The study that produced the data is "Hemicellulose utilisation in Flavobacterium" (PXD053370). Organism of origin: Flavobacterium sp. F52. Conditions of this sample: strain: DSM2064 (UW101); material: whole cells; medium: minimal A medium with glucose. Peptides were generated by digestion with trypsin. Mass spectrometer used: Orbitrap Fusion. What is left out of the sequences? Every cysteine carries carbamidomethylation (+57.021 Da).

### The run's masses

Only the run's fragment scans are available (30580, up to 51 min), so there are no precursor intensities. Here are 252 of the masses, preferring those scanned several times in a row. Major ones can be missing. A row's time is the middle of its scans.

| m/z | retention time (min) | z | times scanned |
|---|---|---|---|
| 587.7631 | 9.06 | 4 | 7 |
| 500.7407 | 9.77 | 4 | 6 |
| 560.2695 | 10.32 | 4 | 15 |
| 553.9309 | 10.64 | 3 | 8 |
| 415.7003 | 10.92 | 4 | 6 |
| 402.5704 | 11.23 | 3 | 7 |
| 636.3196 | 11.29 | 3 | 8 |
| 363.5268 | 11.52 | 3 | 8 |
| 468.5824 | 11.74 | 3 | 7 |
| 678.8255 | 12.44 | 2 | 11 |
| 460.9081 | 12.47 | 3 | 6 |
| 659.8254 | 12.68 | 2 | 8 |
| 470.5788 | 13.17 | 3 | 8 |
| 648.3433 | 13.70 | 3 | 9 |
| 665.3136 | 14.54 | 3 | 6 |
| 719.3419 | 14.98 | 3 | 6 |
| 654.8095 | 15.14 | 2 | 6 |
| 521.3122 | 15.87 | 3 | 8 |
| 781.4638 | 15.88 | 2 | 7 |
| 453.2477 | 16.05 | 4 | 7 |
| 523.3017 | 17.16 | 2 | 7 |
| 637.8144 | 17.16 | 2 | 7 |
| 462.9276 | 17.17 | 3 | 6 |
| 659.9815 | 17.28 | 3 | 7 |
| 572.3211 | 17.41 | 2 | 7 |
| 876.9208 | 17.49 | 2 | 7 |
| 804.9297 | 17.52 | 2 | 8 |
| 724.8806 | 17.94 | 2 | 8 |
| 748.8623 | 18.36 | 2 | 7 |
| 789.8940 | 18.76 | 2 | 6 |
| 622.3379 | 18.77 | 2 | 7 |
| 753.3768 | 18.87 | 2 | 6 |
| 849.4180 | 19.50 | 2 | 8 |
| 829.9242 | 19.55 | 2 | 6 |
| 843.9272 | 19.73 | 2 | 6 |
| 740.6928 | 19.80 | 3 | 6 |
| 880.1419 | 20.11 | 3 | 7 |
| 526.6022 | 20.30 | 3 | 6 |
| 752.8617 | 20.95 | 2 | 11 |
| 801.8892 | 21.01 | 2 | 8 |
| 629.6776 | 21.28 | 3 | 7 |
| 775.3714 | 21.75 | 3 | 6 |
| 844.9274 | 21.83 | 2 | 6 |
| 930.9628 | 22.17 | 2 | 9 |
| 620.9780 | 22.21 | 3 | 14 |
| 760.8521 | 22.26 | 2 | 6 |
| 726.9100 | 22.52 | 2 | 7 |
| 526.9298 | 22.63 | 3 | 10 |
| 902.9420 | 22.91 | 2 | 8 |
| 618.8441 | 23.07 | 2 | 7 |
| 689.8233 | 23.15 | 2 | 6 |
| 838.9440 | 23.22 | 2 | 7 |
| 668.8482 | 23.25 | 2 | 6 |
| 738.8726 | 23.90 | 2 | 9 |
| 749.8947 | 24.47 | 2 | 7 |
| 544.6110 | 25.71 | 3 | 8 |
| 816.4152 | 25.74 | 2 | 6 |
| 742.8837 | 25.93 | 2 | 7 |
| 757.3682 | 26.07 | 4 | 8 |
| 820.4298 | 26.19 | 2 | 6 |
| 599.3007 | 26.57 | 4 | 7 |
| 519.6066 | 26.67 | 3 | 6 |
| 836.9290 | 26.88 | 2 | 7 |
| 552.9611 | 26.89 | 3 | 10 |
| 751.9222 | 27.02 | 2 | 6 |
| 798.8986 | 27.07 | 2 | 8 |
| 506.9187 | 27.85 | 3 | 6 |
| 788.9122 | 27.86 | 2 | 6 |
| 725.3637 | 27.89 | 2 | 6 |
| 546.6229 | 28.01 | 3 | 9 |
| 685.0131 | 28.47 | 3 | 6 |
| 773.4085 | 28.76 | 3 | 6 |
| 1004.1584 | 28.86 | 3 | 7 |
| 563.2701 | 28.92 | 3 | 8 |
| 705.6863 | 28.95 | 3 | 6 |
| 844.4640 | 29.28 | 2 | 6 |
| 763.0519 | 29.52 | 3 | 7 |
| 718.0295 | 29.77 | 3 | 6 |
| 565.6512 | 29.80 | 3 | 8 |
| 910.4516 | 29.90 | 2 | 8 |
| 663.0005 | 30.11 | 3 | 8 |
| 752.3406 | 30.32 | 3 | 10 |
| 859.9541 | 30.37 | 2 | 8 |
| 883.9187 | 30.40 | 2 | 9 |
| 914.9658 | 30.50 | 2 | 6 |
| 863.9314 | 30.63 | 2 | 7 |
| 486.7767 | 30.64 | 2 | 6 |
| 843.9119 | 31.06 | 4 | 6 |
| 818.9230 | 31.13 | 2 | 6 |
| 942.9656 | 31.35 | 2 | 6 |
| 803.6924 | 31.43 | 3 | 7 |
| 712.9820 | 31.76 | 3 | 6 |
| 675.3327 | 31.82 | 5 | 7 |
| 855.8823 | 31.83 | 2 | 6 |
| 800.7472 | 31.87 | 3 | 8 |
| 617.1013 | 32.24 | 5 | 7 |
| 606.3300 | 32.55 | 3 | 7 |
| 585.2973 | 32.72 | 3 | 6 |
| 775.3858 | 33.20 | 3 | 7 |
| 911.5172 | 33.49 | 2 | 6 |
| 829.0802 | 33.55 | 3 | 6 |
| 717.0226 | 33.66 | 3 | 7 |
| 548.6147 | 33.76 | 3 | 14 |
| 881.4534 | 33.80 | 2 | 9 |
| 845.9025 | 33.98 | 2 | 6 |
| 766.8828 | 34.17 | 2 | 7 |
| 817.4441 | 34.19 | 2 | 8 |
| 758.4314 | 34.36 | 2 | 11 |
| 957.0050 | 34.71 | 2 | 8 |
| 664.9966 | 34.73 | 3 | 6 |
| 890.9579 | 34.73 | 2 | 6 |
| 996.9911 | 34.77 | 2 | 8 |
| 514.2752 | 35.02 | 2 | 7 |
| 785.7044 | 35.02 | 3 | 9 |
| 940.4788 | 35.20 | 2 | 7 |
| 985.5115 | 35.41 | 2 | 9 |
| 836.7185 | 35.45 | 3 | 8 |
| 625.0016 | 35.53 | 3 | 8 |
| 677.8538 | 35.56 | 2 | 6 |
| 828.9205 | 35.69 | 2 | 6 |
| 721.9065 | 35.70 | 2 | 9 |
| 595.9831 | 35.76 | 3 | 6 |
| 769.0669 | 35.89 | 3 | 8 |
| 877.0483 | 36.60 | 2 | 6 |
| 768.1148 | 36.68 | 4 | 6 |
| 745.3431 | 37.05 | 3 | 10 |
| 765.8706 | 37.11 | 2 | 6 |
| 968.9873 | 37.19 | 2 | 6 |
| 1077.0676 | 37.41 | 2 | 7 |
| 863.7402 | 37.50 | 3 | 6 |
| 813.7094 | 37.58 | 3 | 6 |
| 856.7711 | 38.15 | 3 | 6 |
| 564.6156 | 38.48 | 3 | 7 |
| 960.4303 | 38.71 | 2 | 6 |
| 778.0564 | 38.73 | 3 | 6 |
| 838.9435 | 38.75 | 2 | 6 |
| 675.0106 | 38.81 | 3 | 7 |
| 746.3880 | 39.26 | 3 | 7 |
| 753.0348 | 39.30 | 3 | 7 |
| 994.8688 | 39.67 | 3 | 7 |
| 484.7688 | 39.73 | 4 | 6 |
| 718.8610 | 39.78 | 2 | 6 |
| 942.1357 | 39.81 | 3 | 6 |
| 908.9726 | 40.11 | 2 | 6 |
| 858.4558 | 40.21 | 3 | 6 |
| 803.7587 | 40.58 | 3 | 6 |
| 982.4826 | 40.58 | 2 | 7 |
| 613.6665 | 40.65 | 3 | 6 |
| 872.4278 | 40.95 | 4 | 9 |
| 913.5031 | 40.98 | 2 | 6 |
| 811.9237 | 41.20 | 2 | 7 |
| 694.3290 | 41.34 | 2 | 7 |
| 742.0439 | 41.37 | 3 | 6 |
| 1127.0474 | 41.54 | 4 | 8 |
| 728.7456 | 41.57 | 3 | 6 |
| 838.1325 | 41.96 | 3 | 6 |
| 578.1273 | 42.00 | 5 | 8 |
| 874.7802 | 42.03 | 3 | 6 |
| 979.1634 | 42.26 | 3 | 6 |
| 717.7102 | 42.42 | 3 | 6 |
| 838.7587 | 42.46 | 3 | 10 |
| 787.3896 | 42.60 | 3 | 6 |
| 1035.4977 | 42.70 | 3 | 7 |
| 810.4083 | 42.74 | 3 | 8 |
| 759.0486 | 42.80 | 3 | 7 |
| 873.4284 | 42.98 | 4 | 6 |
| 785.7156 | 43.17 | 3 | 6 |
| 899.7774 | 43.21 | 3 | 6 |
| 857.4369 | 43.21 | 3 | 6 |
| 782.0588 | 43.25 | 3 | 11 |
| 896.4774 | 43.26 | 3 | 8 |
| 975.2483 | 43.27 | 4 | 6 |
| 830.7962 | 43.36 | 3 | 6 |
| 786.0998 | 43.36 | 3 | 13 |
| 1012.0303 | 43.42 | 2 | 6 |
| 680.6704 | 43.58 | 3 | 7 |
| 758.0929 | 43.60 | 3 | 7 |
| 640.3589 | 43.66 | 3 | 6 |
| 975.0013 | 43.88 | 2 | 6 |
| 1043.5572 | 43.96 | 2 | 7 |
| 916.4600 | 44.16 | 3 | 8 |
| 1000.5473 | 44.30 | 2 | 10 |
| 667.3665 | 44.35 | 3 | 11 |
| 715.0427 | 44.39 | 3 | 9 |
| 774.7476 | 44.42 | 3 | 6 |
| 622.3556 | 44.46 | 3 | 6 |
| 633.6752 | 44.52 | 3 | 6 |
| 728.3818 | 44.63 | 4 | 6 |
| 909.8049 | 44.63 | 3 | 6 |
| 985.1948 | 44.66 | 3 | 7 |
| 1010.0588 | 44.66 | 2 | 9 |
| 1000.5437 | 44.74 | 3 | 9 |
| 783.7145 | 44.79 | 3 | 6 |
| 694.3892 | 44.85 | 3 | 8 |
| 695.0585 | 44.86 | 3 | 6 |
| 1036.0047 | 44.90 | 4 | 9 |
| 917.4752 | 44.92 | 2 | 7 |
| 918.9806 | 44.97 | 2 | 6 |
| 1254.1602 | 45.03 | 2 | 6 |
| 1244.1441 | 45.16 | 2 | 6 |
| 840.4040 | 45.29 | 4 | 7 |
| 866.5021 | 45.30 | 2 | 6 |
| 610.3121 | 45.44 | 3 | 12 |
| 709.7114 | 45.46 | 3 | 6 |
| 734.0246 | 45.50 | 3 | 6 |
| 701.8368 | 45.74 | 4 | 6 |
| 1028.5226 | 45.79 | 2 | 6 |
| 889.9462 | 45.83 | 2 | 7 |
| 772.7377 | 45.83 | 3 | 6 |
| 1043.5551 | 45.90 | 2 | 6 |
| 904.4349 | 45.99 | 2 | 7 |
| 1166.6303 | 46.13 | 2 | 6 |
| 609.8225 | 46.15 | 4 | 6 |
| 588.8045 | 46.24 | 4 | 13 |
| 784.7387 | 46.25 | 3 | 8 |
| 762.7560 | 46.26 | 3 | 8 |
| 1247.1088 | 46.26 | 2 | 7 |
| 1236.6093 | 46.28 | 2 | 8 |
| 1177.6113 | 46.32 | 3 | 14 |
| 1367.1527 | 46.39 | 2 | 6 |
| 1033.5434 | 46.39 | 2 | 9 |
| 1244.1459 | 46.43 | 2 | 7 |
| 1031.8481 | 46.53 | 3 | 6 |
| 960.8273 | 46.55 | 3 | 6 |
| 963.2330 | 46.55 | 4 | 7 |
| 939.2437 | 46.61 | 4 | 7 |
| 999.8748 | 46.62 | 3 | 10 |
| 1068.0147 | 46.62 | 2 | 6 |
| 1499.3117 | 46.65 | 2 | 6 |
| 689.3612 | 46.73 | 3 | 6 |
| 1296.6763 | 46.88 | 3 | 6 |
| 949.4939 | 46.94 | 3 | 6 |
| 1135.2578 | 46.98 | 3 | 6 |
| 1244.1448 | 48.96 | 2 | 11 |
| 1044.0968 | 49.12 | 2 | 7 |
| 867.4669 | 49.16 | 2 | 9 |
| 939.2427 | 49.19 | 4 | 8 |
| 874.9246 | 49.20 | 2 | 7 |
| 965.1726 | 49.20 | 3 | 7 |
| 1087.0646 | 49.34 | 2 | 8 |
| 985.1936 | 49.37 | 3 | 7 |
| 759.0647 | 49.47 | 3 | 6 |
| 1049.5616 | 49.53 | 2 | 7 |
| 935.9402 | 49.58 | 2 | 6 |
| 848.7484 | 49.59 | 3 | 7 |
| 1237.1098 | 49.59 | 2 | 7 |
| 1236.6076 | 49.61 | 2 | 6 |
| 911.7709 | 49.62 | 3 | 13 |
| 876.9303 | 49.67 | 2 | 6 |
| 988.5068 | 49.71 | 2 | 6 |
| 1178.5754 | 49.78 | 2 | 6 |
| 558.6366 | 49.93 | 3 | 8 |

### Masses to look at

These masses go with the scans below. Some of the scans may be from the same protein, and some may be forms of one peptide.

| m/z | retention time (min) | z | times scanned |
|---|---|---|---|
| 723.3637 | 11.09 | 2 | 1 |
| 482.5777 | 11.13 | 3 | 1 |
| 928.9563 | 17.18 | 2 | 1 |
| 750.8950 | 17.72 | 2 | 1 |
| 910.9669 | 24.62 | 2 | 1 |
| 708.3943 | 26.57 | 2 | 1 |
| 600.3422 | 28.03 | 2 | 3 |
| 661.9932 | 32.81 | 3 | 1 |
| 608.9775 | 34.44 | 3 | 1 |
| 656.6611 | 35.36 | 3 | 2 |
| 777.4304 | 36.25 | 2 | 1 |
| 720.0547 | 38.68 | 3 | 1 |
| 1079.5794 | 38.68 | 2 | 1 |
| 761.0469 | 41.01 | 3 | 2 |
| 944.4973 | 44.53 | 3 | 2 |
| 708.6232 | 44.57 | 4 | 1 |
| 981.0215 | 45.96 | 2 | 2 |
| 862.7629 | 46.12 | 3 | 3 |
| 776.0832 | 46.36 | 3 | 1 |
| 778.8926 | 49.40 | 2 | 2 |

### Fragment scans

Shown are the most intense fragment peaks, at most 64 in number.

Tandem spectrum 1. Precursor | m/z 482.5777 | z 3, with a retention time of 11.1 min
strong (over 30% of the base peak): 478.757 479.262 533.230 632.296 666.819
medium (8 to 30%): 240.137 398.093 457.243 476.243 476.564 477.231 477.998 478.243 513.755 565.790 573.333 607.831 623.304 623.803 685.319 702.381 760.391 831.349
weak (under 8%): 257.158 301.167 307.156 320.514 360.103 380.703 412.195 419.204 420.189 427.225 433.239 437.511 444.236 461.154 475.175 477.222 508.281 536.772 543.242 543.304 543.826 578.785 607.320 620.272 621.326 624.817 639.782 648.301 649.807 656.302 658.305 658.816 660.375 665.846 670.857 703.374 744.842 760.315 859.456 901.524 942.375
Labelled peaks: {"257.158": "y2-18", "427.225": "internal AQVQ", "508.281": "y9^2+", "565.790": "y10^2+", "573.333": "y5", "623.304": "y11^2+", "623.803": "y11^2+ isotope", "658.305": "y12-17^2+", "666.819": "y12^2+", "702.381": "y6"}
Candidate peptides:
1. ISDDNAKEAQVQK | almost certain
Likely co-fragmented peptide: NDEKPVKVDENR (3+, m/z 481.58): y4 533.230, y5 632.296, y6 760.391, y7 859.456

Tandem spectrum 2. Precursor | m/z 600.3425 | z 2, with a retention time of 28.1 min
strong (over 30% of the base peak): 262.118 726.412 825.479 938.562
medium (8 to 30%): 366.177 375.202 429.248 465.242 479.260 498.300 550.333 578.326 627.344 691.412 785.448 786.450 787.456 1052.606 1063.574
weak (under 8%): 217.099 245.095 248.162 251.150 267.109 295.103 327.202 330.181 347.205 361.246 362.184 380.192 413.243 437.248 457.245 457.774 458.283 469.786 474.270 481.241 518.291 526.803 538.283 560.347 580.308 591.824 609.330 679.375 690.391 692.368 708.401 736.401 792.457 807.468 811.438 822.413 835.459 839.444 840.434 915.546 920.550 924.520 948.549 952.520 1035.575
Labelled peaks: {"245.095": "b2-17", "248.162": "y2", "251.150": "internal HI", "262.118": "b2", "267.109": "internal EH", "327.202": "internal NLV", "347.205": "a3", "361.246": "y3", "362.184": "internal EHI-18", "366.177": "internal VEH", "375.202": "b3", "380.192": "internal EHI", "413.243": "y7^2+", "457.245": "b4-17", "465.242": "internal VVEH", "469.786": "y8^2+", "474.270": "b4", "479.260": "internal VEHI", "481.241": "internal EHIT", "498.300": "y4", "518.291": "b9-18^2+", "526.803": "y9^2+", "591.824": "precursor-17^2+", "609.330": "y5-18", "627.344": "y5", "708.401": "y6-18", "726.412": "y6", "807.468": "y7-18", "811.438": "a7", "822.413": "b7-17", "825.479": "y7", "839.444": "b7", "920.550": "y8-18", "938.562": "y8", "952.520": "b8", "1052.606": "y9"}
Candidate peptides:
1. FNLVVEHITK | almost certain

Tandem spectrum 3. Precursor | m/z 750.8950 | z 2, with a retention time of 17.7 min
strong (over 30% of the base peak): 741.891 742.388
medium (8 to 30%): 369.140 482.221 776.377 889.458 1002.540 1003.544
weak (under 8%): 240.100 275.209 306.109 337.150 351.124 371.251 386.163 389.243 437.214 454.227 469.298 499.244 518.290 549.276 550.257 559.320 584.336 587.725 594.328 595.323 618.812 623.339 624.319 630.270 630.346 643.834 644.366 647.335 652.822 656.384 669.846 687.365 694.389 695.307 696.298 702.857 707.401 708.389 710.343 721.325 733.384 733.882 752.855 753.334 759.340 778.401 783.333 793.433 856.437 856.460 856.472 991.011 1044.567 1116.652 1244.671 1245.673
Labelled peaks: {"240.100": "b2-17", "275.209": "y2", "369.140": "b3-17", "386.163": "b3", "469.298": "internal EIII", "482.221": "b4-17", "499.244": "b4", "518.290": "y4", "594.328": "b5-18", "647.335": "y5", "707.401": "b6-18", "708.389": "b6-17", "741.891": "precursor-18^2+", "742.388": "precursor-17^2+", "759.340": "y6-17", "776.377": "y6", "889.458": "y7", "1002.540": "y8", "1003.544": "y8 isotope", "1244.671": "y10"}
Candidate peptides:
1. QQEIIIEEENKK | almost certain

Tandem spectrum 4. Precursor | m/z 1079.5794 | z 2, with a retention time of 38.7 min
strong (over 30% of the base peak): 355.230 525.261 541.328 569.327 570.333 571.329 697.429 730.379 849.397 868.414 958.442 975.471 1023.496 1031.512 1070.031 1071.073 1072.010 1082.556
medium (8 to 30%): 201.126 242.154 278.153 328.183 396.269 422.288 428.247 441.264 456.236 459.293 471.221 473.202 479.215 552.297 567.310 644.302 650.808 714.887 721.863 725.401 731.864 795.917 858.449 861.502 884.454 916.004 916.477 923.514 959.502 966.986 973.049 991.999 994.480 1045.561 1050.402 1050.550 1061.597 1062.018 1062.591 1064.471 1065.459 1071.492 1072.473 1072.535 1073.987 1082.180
Labelled peaks: {"328.183": "b3", "355.230": "internal LQL", "428.247": "a4", "456.236": "b4", "541.328": "a5", "552.297": "b5-17", "569.327": "b5", "697.429": "b6", "714.887": "b12^2+", "730.379": "y6", "884.454": "b15^2+", "916.004": "y15^2+", "923.514": "b8", "1071.073": "precursor-17^2+"}
Candidate peptides:
1. DVLQLKPETLQYPQNFPK | highly likely

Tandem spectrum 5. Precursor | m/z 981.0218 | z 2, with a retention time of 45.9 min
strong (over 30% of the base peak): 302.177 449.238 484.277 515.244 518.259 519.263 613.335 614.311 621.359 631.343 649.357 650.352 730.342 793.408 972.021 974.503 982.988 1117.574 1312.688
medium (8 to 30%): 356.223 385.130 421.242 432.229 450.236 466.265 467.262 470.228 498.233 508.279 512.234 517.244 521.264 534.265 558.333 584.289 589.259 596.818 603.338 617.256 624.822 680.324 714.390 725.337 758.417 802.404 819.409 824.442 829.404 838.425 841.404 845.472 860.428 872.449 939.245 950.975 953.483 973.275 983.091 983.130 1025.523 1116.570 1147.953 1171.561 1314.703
Labelled peaks: {"302.177": "b3", "421.242": "a4", "449.238": "b4", "518.259": "b5-18", "621.359": "a6", "631.343": "b6-18", "649.357": "b6", "819.409": "y6", "845.472": "b8", "972.021": "precursor-18^2+", "1116.570": "y9", "1117.574": "y9 isotope", "1312.688": "y11"}
Candidate peptides:
1. TSIFSIPVPSITYNFKF | highly likely

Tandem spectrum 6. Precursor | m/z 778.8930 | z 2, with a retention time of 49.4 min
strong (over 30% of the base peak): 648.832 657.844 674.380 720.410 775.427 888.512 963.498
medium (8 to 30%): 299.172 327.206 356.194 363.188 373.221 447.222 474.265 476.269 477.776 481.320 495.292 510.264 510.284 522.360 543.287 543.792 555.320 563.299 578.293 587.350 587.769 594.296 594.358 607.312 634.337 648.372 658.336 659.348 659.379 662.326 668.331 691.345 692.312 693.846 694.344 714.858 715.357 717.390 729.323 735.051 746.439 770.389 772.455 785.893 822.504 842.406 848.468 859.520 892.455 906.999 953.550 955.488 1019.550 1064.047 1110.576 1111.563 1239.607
Labelled peaks: {"363.188": "y3", "447.222": "b4", "476.269": "y4", "563.299": "y5", "594.296": "b5", "659.348": "y6-17", "693.846": "y12^2+", "694.344": "y12^2+ isotope", "770.389": "precursor-17^2+", "848.468": "y8", "963.498": "y9", "1110.576": "y10", "1239.607": "y11"}
Candidate peptides:
1. LGFEFDATISLSEK | almost certain

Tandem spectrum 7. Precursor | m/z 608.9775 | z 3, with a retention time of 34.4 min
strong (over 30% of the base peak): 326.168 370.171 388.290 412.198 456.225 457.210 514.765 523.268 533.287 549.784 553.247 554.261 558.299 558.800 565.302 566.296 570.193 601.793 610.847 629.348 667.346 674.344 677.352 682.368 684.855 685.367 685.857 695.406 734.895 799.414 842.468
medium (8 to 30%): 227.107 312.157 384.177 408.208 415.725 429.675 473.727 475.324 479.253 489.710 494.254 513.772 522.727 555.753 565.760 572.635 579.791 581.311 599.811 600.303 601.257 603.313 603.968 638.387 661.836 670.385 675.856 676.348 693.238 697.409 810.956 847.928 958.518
Labelled peaks: {"326.168": "internal PEV", "388.290": "y3", "457.210": "b4", "475.324": "y4", "479.253": "y8^2+", "554.261": "b5", "579.791": "y10^2+", "638.387": "y5", "667.346": "b6", "675.856": "y12-18^2+", "676.348": "y12-17^2+", "684.855": "y12^2+", "695.406": "y6", "842.468": "y7"}
Candidate peptides:
1. MPEVPLNSDFGYSIKK | almost certain

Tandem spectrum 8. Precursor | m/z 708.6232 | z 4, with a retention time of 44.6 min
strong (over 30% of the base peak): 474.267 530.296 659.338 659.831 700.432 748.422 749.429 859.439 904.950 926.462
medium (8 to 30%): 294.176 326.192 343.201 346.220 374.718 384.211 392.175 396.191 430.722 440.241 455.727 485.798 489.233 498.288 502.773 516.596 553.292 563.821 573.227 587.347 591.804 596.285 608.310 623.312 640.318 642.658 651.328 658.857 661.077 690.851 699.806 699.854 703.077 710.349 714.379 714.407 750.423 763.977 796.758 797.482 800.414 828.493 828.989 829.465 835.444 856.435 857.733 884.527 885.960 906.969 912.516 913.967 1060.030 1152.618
Labelled peaks: {"294.176": "y6^2+", "474.267": "y5", "530.296": "b5", "587.347": "y6", "700.432": "y7", "714.407": "b7", "800.414": "y23^3+", "829.465": "y8", "885.960": "y17^2+"}
Candidate peptides:
1. AIFTPIAAEFEANEAKIDAELIAAQGK | highly likely

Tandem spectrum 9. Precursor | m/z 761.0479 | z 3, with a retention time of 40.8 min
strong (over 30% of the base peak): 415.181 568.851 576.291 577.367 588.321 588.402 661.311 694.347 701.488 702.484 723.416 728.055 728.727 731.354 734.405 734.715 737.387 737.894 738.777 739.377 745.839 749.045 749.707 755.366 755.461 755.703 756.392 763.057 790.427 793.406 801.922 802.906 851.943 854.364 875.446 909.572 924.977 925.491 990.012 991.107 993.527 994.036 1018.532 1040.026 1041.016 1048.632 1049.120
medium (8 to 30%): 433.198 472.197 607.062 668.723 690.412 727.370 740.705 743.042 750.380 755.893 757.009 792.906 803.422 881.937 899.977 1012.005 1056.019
Labelled peaks: {"415.181": "b4-18", "433.198": "b4", "661.311": "b6-18", "727.370": "y20^3+", "737.387": "y14^2+", "737.894": "y14^2+ isotope", "755.366": "precursor-17^3+", "755.703": "precursor-17^3+ isotope", "792.906": "y15-18^2+", "793.406": "y15-17^2+", "801.922": "y15^2+", "875.446": "y16^2+", "924.977": "y17^2+", "1040.026": "y19^2+"}
Candidate peptides:
1. TTTEVFEGTEEEVLAKVEAAK | highly likely

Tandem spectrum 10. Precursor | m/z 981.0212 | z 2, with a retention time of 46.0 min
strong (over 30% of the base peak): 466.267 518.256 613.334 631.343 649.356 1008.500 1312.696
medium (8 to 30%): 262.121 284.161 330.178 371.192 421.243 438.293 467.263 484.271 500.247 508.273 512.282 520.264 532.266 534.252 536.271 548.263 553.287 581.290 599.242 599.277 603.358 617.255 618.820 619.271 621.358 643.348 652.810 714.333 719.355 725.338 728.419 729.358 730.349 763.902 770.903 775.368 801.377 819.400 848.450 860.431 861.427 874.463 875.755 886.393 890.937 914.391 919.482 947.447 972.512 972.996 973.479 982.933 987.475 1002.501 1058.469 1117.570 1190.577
Same precursor as scan 5 and at about the same time. The peaks in common include scan 5's b6, y6 and y11.
Labelled peaks: {"284.161": "b3-18", "508.273": "a5", "518.256": "b5-18", "536.271": "b5", "621.358": "a6", "631.343": "b6-18", "649.356": "b6", "819.400": "y6", "972.512": "precursor-17^2+", "1002.501": "y8-17", "1312.696": "y11"}
Candidate peptides:
1. TSIFSIPVPSITYNFKF | about even

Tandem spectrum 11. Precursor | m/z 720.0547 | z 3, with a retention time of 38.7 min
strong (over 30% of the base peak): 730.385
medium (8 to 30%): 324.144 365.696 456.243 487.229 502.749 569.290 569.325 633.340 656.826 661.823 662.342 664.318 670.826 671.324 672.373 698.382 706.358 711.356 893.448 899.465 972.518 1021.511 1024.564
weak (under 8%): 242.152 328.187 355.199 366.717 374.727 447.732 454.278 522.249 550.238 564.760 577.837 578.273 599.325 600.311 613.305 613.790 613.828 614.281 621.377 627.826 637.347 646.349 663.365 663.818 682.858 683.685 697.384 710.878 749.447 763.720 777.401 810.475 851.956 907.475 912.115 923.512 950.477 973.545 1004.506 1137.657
The same neutral mass as scan 4, at another charge and at about the same time. Recurring here: that scan's b3, b4, b5, b8 and y6.
Labelled peaks: {"328.187": "b3", "355.199": "internal KPE", "365.696": "y6^2+", "456.243": "b4", "487.229": "internal PQNF", "502.749": "y8-17^2+", "569.290": "internal PETLQ", "569.325": "b5", "633.340": "y5", "682.858": "y11^2+", "730.385": "y6", "851.956": "y14^2+", "893.448": "y7", "907.475": "y15-17^2+", "923.512": "b8", "972.518": "y16^2+", "1021.511": "y8", "1024.564": "b9", "1137.657": "b10"}
Candidate peptides:
1. DVLQLKPETLQYPQNFPK | almost certain

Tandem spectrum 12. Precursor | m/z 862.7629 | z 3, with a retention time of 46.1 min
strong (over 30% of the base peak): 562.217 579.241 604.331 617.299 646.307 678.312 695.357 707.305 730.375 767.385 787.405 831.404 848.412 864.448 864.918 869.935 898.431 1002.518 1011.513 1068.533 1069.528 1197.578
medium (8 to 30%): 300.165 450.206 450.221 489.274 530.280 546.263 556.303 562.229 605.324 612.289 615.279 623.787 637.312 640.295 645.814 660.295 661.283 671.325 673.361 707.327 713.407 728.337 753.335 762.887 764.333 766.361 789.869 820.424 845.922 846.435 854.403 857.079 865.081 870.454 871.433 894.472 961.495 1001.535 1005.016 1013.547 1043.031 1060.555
Labelled peaks: {"450.206": "b4", "562.217": "b5-17", "579.241": "b5", "604.331": "y5", "660.295": "b6-18", "661.283": "b6-17", "678.312": "b6", "767.385": "y6", "848.412": "b8", "857.079": "precursor-17^3+", "869.935": "y15^2+", "898.431": "y7", "961.495": "b9", "1011.513": "y8", "1068.533": "y9", "1069.528": "y9 isotope", "1197.578": "y10"}
Candidate peptides:
1. TNSFEVGILTNNVEGLMYDITQK | almost certain

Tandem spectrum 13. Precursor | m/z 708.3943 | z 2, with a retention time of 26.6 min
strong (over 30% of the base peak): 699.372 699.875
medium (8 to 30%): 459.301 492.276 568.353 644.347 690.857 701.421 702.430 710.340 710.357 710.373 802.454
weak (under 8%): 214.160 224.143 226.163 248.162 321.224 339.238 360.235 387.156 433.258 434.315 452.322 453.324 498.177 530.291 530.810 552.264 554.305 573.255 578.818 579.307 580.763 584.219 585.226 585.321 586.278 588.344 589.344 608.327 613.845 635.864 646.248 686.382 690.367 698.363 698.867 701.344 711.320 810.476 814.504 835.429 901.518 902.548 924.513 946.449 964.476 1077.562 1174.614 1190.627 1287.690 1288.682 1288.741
Labelled peaks: {"248.162": "y2", "321.224": "b3-18", "339.238": "b3", "434.315": "b4-18", "452.322": "b4", "492.276": "y4", "644.347": "y11^2+", "699.875": "precursor-17^2+", "810.476": "b7", "835.429": "y7", "924.513": "b8", "946.449": "y8-18", "964.476": "y8", "1077.562": "y9", "1190.627": "y10", "1287.690": "y11"}
Candidate peptides:
1. KPLIETQNPFTK | almost certain

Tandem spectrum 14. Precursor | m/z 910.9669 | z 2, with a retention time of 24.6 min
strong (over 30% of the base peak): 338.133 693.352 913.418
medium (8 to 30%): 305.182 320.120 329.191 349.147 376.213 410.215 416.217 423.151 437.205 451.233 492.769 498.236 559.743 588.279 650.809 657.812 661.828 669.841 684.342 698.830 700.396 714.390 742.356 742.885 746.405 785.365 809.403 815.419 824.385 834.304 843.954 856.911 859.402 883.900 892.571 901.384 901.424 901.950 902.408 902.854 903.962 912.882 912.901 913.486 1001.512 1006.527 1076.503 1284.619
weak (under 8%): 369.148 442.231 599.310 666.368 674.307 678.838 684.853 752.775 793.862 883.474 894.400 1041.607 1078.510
Labelled peaks: {"305.182": "y3", "376.213": "y4", "451.233": "y10-18^2+", "678.838": "b13-18^2+", "700.396": "b6", "809.403": "b16^2+", "815.419": "b7", "901.950": "precursor-18^2+", "1001.512": "b9", "1006.527": "y11"}
Candidate peptides:
1. TRTDILDSVGNTTAATGK | highly likely

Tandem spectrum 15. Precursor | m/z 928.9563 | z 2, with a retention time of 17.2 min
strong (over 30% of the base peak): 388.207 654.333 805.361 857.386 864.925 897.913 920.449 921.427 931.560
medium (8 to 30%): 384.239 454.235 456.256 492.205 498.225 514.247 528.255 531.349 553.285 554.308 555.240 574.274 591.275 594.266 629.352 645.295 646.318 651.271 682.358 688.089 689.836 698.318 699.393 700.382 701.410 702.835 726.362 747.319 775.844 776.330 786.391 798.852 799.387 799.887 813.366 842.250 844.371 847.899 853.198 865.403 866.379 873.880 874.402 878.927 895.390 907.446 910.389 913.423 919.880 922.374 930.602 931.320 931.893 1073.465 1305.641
Labelled peaks: {"553.285": "b5", "654.333": "b6", "799.387": "y14^2+", "799.887": "y14^2+ isotope", "864.925": "y15^2+", "920.449": "precursor-17^2+", "1073.465": "y9-17"}
Candidate peptides:
1. KMGHVTIVNENMQEAR | highly likely

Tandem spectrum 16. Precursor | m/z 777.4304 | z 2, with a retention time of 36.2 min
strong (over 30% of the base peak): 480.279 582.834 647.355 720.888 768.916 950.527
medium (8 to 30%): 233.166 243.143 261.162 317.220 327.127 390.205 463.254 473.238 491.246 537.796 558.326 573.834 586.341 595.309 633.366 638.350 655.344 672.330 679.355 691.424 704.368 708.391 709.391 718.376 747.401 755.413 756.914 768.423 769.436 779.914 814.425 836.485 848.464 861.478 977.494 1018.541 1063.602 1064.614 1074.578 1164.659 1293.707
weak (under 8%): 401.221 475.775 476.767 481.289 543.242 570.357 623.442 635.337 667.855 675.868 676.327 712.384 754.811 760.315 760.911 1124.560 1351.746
Labelled peaks: {"233.166": "a2", "243.143": "internal NK", "261.162": "b2", "317.220": "y3", "390.205": "b3", "463.254": "y4-17", "473.238": "b4-18", "475.775": "y8^2+", "480.279": "y4", "491.246": "b4", "537.796": "b9^2+", "573.834": "y10-18^2+", "582.834": "y10^2+", "595.309": "y5", "638.350": "y11-18^2+", "647.355": "y11^2+", "675.868": "b11^2+", "704.368": "b12^2+", "708.391": "y6", "712.384": "y12-17^2+", "718.376": "b6", "720.888": "y12^2+", "768.423": "precursor-18^2+", "768.916": "precursor-17^2+", "836.485": "y7", "950.527": "y8", "1063.602": "y9", "1064.614": "y9 isotope", "1074.578": "b9", "1164.659": "y10", "1293.707": "y11"}
Candidate peptides:
1. LFETLNKLDYIGK | almost certain

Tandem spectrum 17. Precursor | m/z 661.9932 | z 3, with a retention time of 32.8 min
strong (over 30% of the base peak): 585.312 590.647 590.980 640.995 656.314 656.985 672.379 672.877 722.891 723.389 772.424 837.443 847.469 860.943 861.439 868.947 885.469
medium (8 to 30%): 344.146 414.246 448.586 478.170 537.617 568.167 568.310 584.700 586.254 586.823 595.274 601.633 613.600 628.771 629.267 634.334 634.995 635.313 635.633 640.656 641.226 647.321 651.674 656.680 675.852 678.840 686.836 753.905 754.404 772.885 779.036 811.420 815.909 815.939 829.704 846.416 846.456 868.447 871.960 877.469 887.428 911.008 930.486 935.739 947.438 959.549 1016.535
Labelled peaks: {"640.656": "precursor-64^3+", "641.226": "b5", "656.314": "precursor-17^3+", "672.379": "y12^2+", "672.877": "y12^2+ isotope", "753.905": "y13^2+", "754.404": "y13^2+ isotope", "811.420": "y14^2+", "846.456": "y7", "868.447": "y15^2+", "959.549": "y8"}
Candidate peptides:
1. TM(+15.99)NDYPLSSILDKQNTK | highly likely

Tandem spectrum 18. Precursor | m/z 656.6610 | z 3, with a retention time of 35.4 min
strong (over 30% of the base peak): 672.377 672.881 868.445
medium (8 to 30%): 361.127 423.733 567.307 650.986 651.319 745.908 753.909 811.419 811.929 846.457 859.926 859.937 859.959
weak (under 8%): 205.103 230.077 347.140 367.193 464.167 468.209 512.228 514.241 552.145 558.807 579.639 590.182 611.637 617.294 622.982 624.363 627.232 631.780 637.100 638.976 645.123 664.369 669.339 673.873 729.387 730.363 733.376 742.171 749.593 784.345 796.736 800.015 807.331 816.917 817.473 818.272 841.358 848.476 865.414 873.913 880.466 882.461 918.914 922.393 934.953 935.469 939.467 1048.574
Compared with scan 17, this peptide measures about 16.00 Da lighter. The peaks in common include that scan's y7, y12^2+, y13^2+, y14^2+ and y15^2+.
Labelled peaks: {"205.103": "a2", "230.077": "internal ND", "347.140": "b3", "367.193": "y6^2+", "423.733": "y7^2+", "567.307": "y10^2+", "650.986": "precursor-17^3+", "651.319": "precursor-17^3+ isotope", "672.377": "y12^2+", "672.881": "y12^2+ isotope", "733.376": "y6", "753.909": "y13^2+", "811.419": "y14^2+", "846.457": "y7", "859.937": "y15-17^2+", "868.445": "y15^2+", "922.393": "b8"}
Candidate peptides:
1. TMNDYPLSSILDKQNTK | almost certain

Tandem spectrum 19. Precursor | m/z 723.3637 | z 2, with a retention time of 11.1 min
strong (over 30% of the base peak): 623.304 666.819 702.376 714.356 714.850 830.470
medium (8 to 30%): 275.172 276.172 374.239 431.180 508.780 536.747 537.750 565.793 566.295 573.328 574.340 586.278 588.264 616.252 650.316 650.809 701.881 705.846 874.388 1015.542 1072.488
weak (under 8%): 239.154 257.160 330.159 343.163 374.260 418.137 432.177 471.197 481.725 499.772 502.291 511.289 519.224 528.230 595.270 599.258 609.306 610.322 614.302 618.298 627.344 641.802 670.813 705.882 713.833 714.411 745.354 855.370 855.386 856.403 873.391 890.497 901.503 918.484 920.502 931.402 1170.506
The same neutral mass as scan 1, in a different charge state and at about the same time. The peaks in common include scan 1's y5, y6, y10^2+, y11^2+ and y12^2+.
Labelled peaks: {"257.160": "y2-18", "275.172": "y2", "374.239": "y3", "431.180": "b4", "499.772": "y9-17^2+", "502.291": "y4", "528.230": "b10-17^2+", "536.747": "b10^2+", "565.793": "y10^2+", "573.328": "y5", "586.278": "b11^2+", "588.264": "a6", "614.302": "y11-18^2+", "616.252": "b6", "623.304": "y11^2+", "641.802": "b12-17^2+", "650.316": "b12^2+", "666.819": "y12^2+", "702.376": "y6", "714.356": "precursor-18^2+", "714.850": "precursor-17^2+", "830.470": "y7", "855.386": "b8-18", "873.391": "b8", "901.503": "y8", "1015.542": "y9", "1072.488": "b10"}
Candidate peptides:
1. ISDDNAKEAQVQK | almost certain

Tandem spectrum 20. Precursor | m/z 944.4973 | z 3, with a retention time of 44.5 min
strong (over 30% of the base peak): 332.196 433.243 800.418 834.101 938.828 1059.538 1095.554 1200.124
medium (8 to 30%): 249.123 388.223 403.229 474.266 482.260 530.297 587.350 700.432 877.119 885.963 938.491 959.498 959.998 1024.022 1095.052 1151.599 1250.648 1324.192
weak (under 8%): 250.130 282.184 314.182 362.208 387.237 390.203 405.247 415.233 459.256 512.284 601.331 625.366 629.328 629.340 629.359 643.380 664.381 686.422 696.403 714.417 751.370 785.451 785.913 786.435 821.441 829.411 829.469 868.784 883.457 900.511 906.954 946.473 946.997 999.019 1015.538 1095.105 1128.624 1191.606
Same neutral mass as scan 8, in a different charge state and at about the same time. Recurring here: that scan's b5, b7, y5, y6, y7, y8 and y17^2+.
Labelled peaks: {"249.123": "internal FT", "314.182": "b3-18", "332.196": "b3", "362.208": "internal IFT", "403.229": "y4", "405.247": "a4", "415.233": "b4-18", "433.243": "b4", "459.256": "internal IFTP", "474.266": "y5", "482.260": "internal PIAAE", "512.284": "b5-18", "530.297": "b5", "587.350": "y6", "625.366": "b6-18", "629.328": "internal PIAAEF", "643.380": "b6", "664.381": "y13^2+", "686.422": "a7", "696.403": "b7-18", "700.432": "y7", "714.417": "b7", "785.451": "b8", "821.441": "y16^2+", "829.469": "y8", "834.101": "y24^3+", "885.963": "y17^2+", "900.511": "y9", "938.491": "precursor-18^3+", "938.828": "precursor-17^3+", "959.498": "y18^2+", "959.998": "y18^2+ isotope", "1015.538": "y10", "1024.022": "y19^2+", "1059.538": "y20^2+", "1095.052": "y21^2+", "1095.554": "y21^2+ isotope", "1128.624": "y11", "1151.599": "y22^2+", "1191.606": "y23-17^2+", "1200.124": "y23^2+", "1250.648": "b24^2+", "1324.192": "y25^2+"}
Candidate peptides:
1. AIFTPIAAEFEANEAKIDAELIAAQGK | almost certain

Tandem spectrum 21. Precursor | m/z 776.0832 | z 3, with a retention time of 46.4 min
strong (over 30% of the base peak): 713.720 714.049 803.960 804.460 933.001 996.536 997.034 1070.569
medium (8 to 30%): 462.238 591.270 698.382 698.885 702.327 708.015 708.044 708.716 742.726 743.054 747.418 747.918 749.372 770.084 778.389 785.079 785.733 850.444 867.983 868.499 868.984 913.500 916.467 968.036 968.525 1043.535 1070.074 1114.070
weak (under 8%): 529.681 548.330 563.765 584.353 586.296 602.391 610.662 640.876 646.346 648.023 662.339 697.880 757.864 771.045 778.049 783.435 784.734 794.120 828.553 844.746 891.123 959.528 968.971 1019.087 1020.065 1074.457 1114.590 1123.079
Labelled peaks: none
Candidate peptides: unassigned

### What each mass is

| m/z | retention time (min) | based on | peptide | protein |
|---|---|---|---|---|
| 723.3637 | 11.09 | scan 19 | ISDDNAKEAQVQK | hppA |
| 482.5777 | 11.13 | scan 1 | ISDDNAKEAQVQK | hppA |
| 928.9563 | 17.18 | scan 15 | KMGHVTIVNENMQEAR | - |
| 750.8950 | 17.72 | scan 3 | QQEIIIEEENKK | - |
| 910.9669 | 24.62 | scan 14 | TRTDILDSVGNTTAATGK | hppA |
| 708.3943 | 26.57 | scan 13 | KPLIETQNPFTK | - |
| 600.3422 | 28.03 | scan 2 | FNLVVEHITK | - |
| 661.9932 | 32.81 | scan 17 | TM(+15.99)NDYPLSSILDKQNTK | - |
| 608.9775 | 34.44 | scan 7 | MPEVPLNSDFGYSIKK | - |
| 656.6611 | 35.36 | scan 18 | TMNDYPLSSILDKQNTK | - |
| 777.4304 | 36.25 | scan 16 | LFETLNKLDYIGK | - |
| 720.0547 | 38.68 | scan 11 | DVLQLKPETLQYPQNFPK | - |
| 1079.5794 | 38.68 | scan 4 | DVLQLKPETLQYPQNFPK | - |
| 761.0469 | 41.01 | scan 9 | TTTEVFEGTEEEVLAKVEAAK | hppA |
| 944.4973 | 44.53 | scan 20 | AIFTPIAAEFEANEAKIDAELIAAQGK | - |
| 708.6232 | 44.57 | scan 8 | AIFTPIAAEFEANEAKIDAELIAAQGK | - |
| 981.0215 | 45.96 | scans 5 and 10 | TSIFSIPVPSITYNFKF | TonB-dependent Receptor Plug Domain (A0ABY0L751) |
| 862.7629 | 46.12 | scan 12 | TNSFEVGILTNNVEGLMYDITQK | ABC transporter ATP-binding protein YxlF (A0AAC9GIS0) |
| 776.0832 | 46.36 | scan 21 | not assigned | - |
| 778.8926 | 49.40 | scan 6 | LGFEFDATISLSEK | - |

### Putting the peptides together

- Scans 1, 9, 14 and 19: 3 peptides of Putative K(+)-stimulated pyrophosphate-energized sodium pump (hppA, A0ABY0L6L5, Flavobacterium anhuiense). These scans cover residues 304-316, 482-499 and 819-839 of its 839 residues.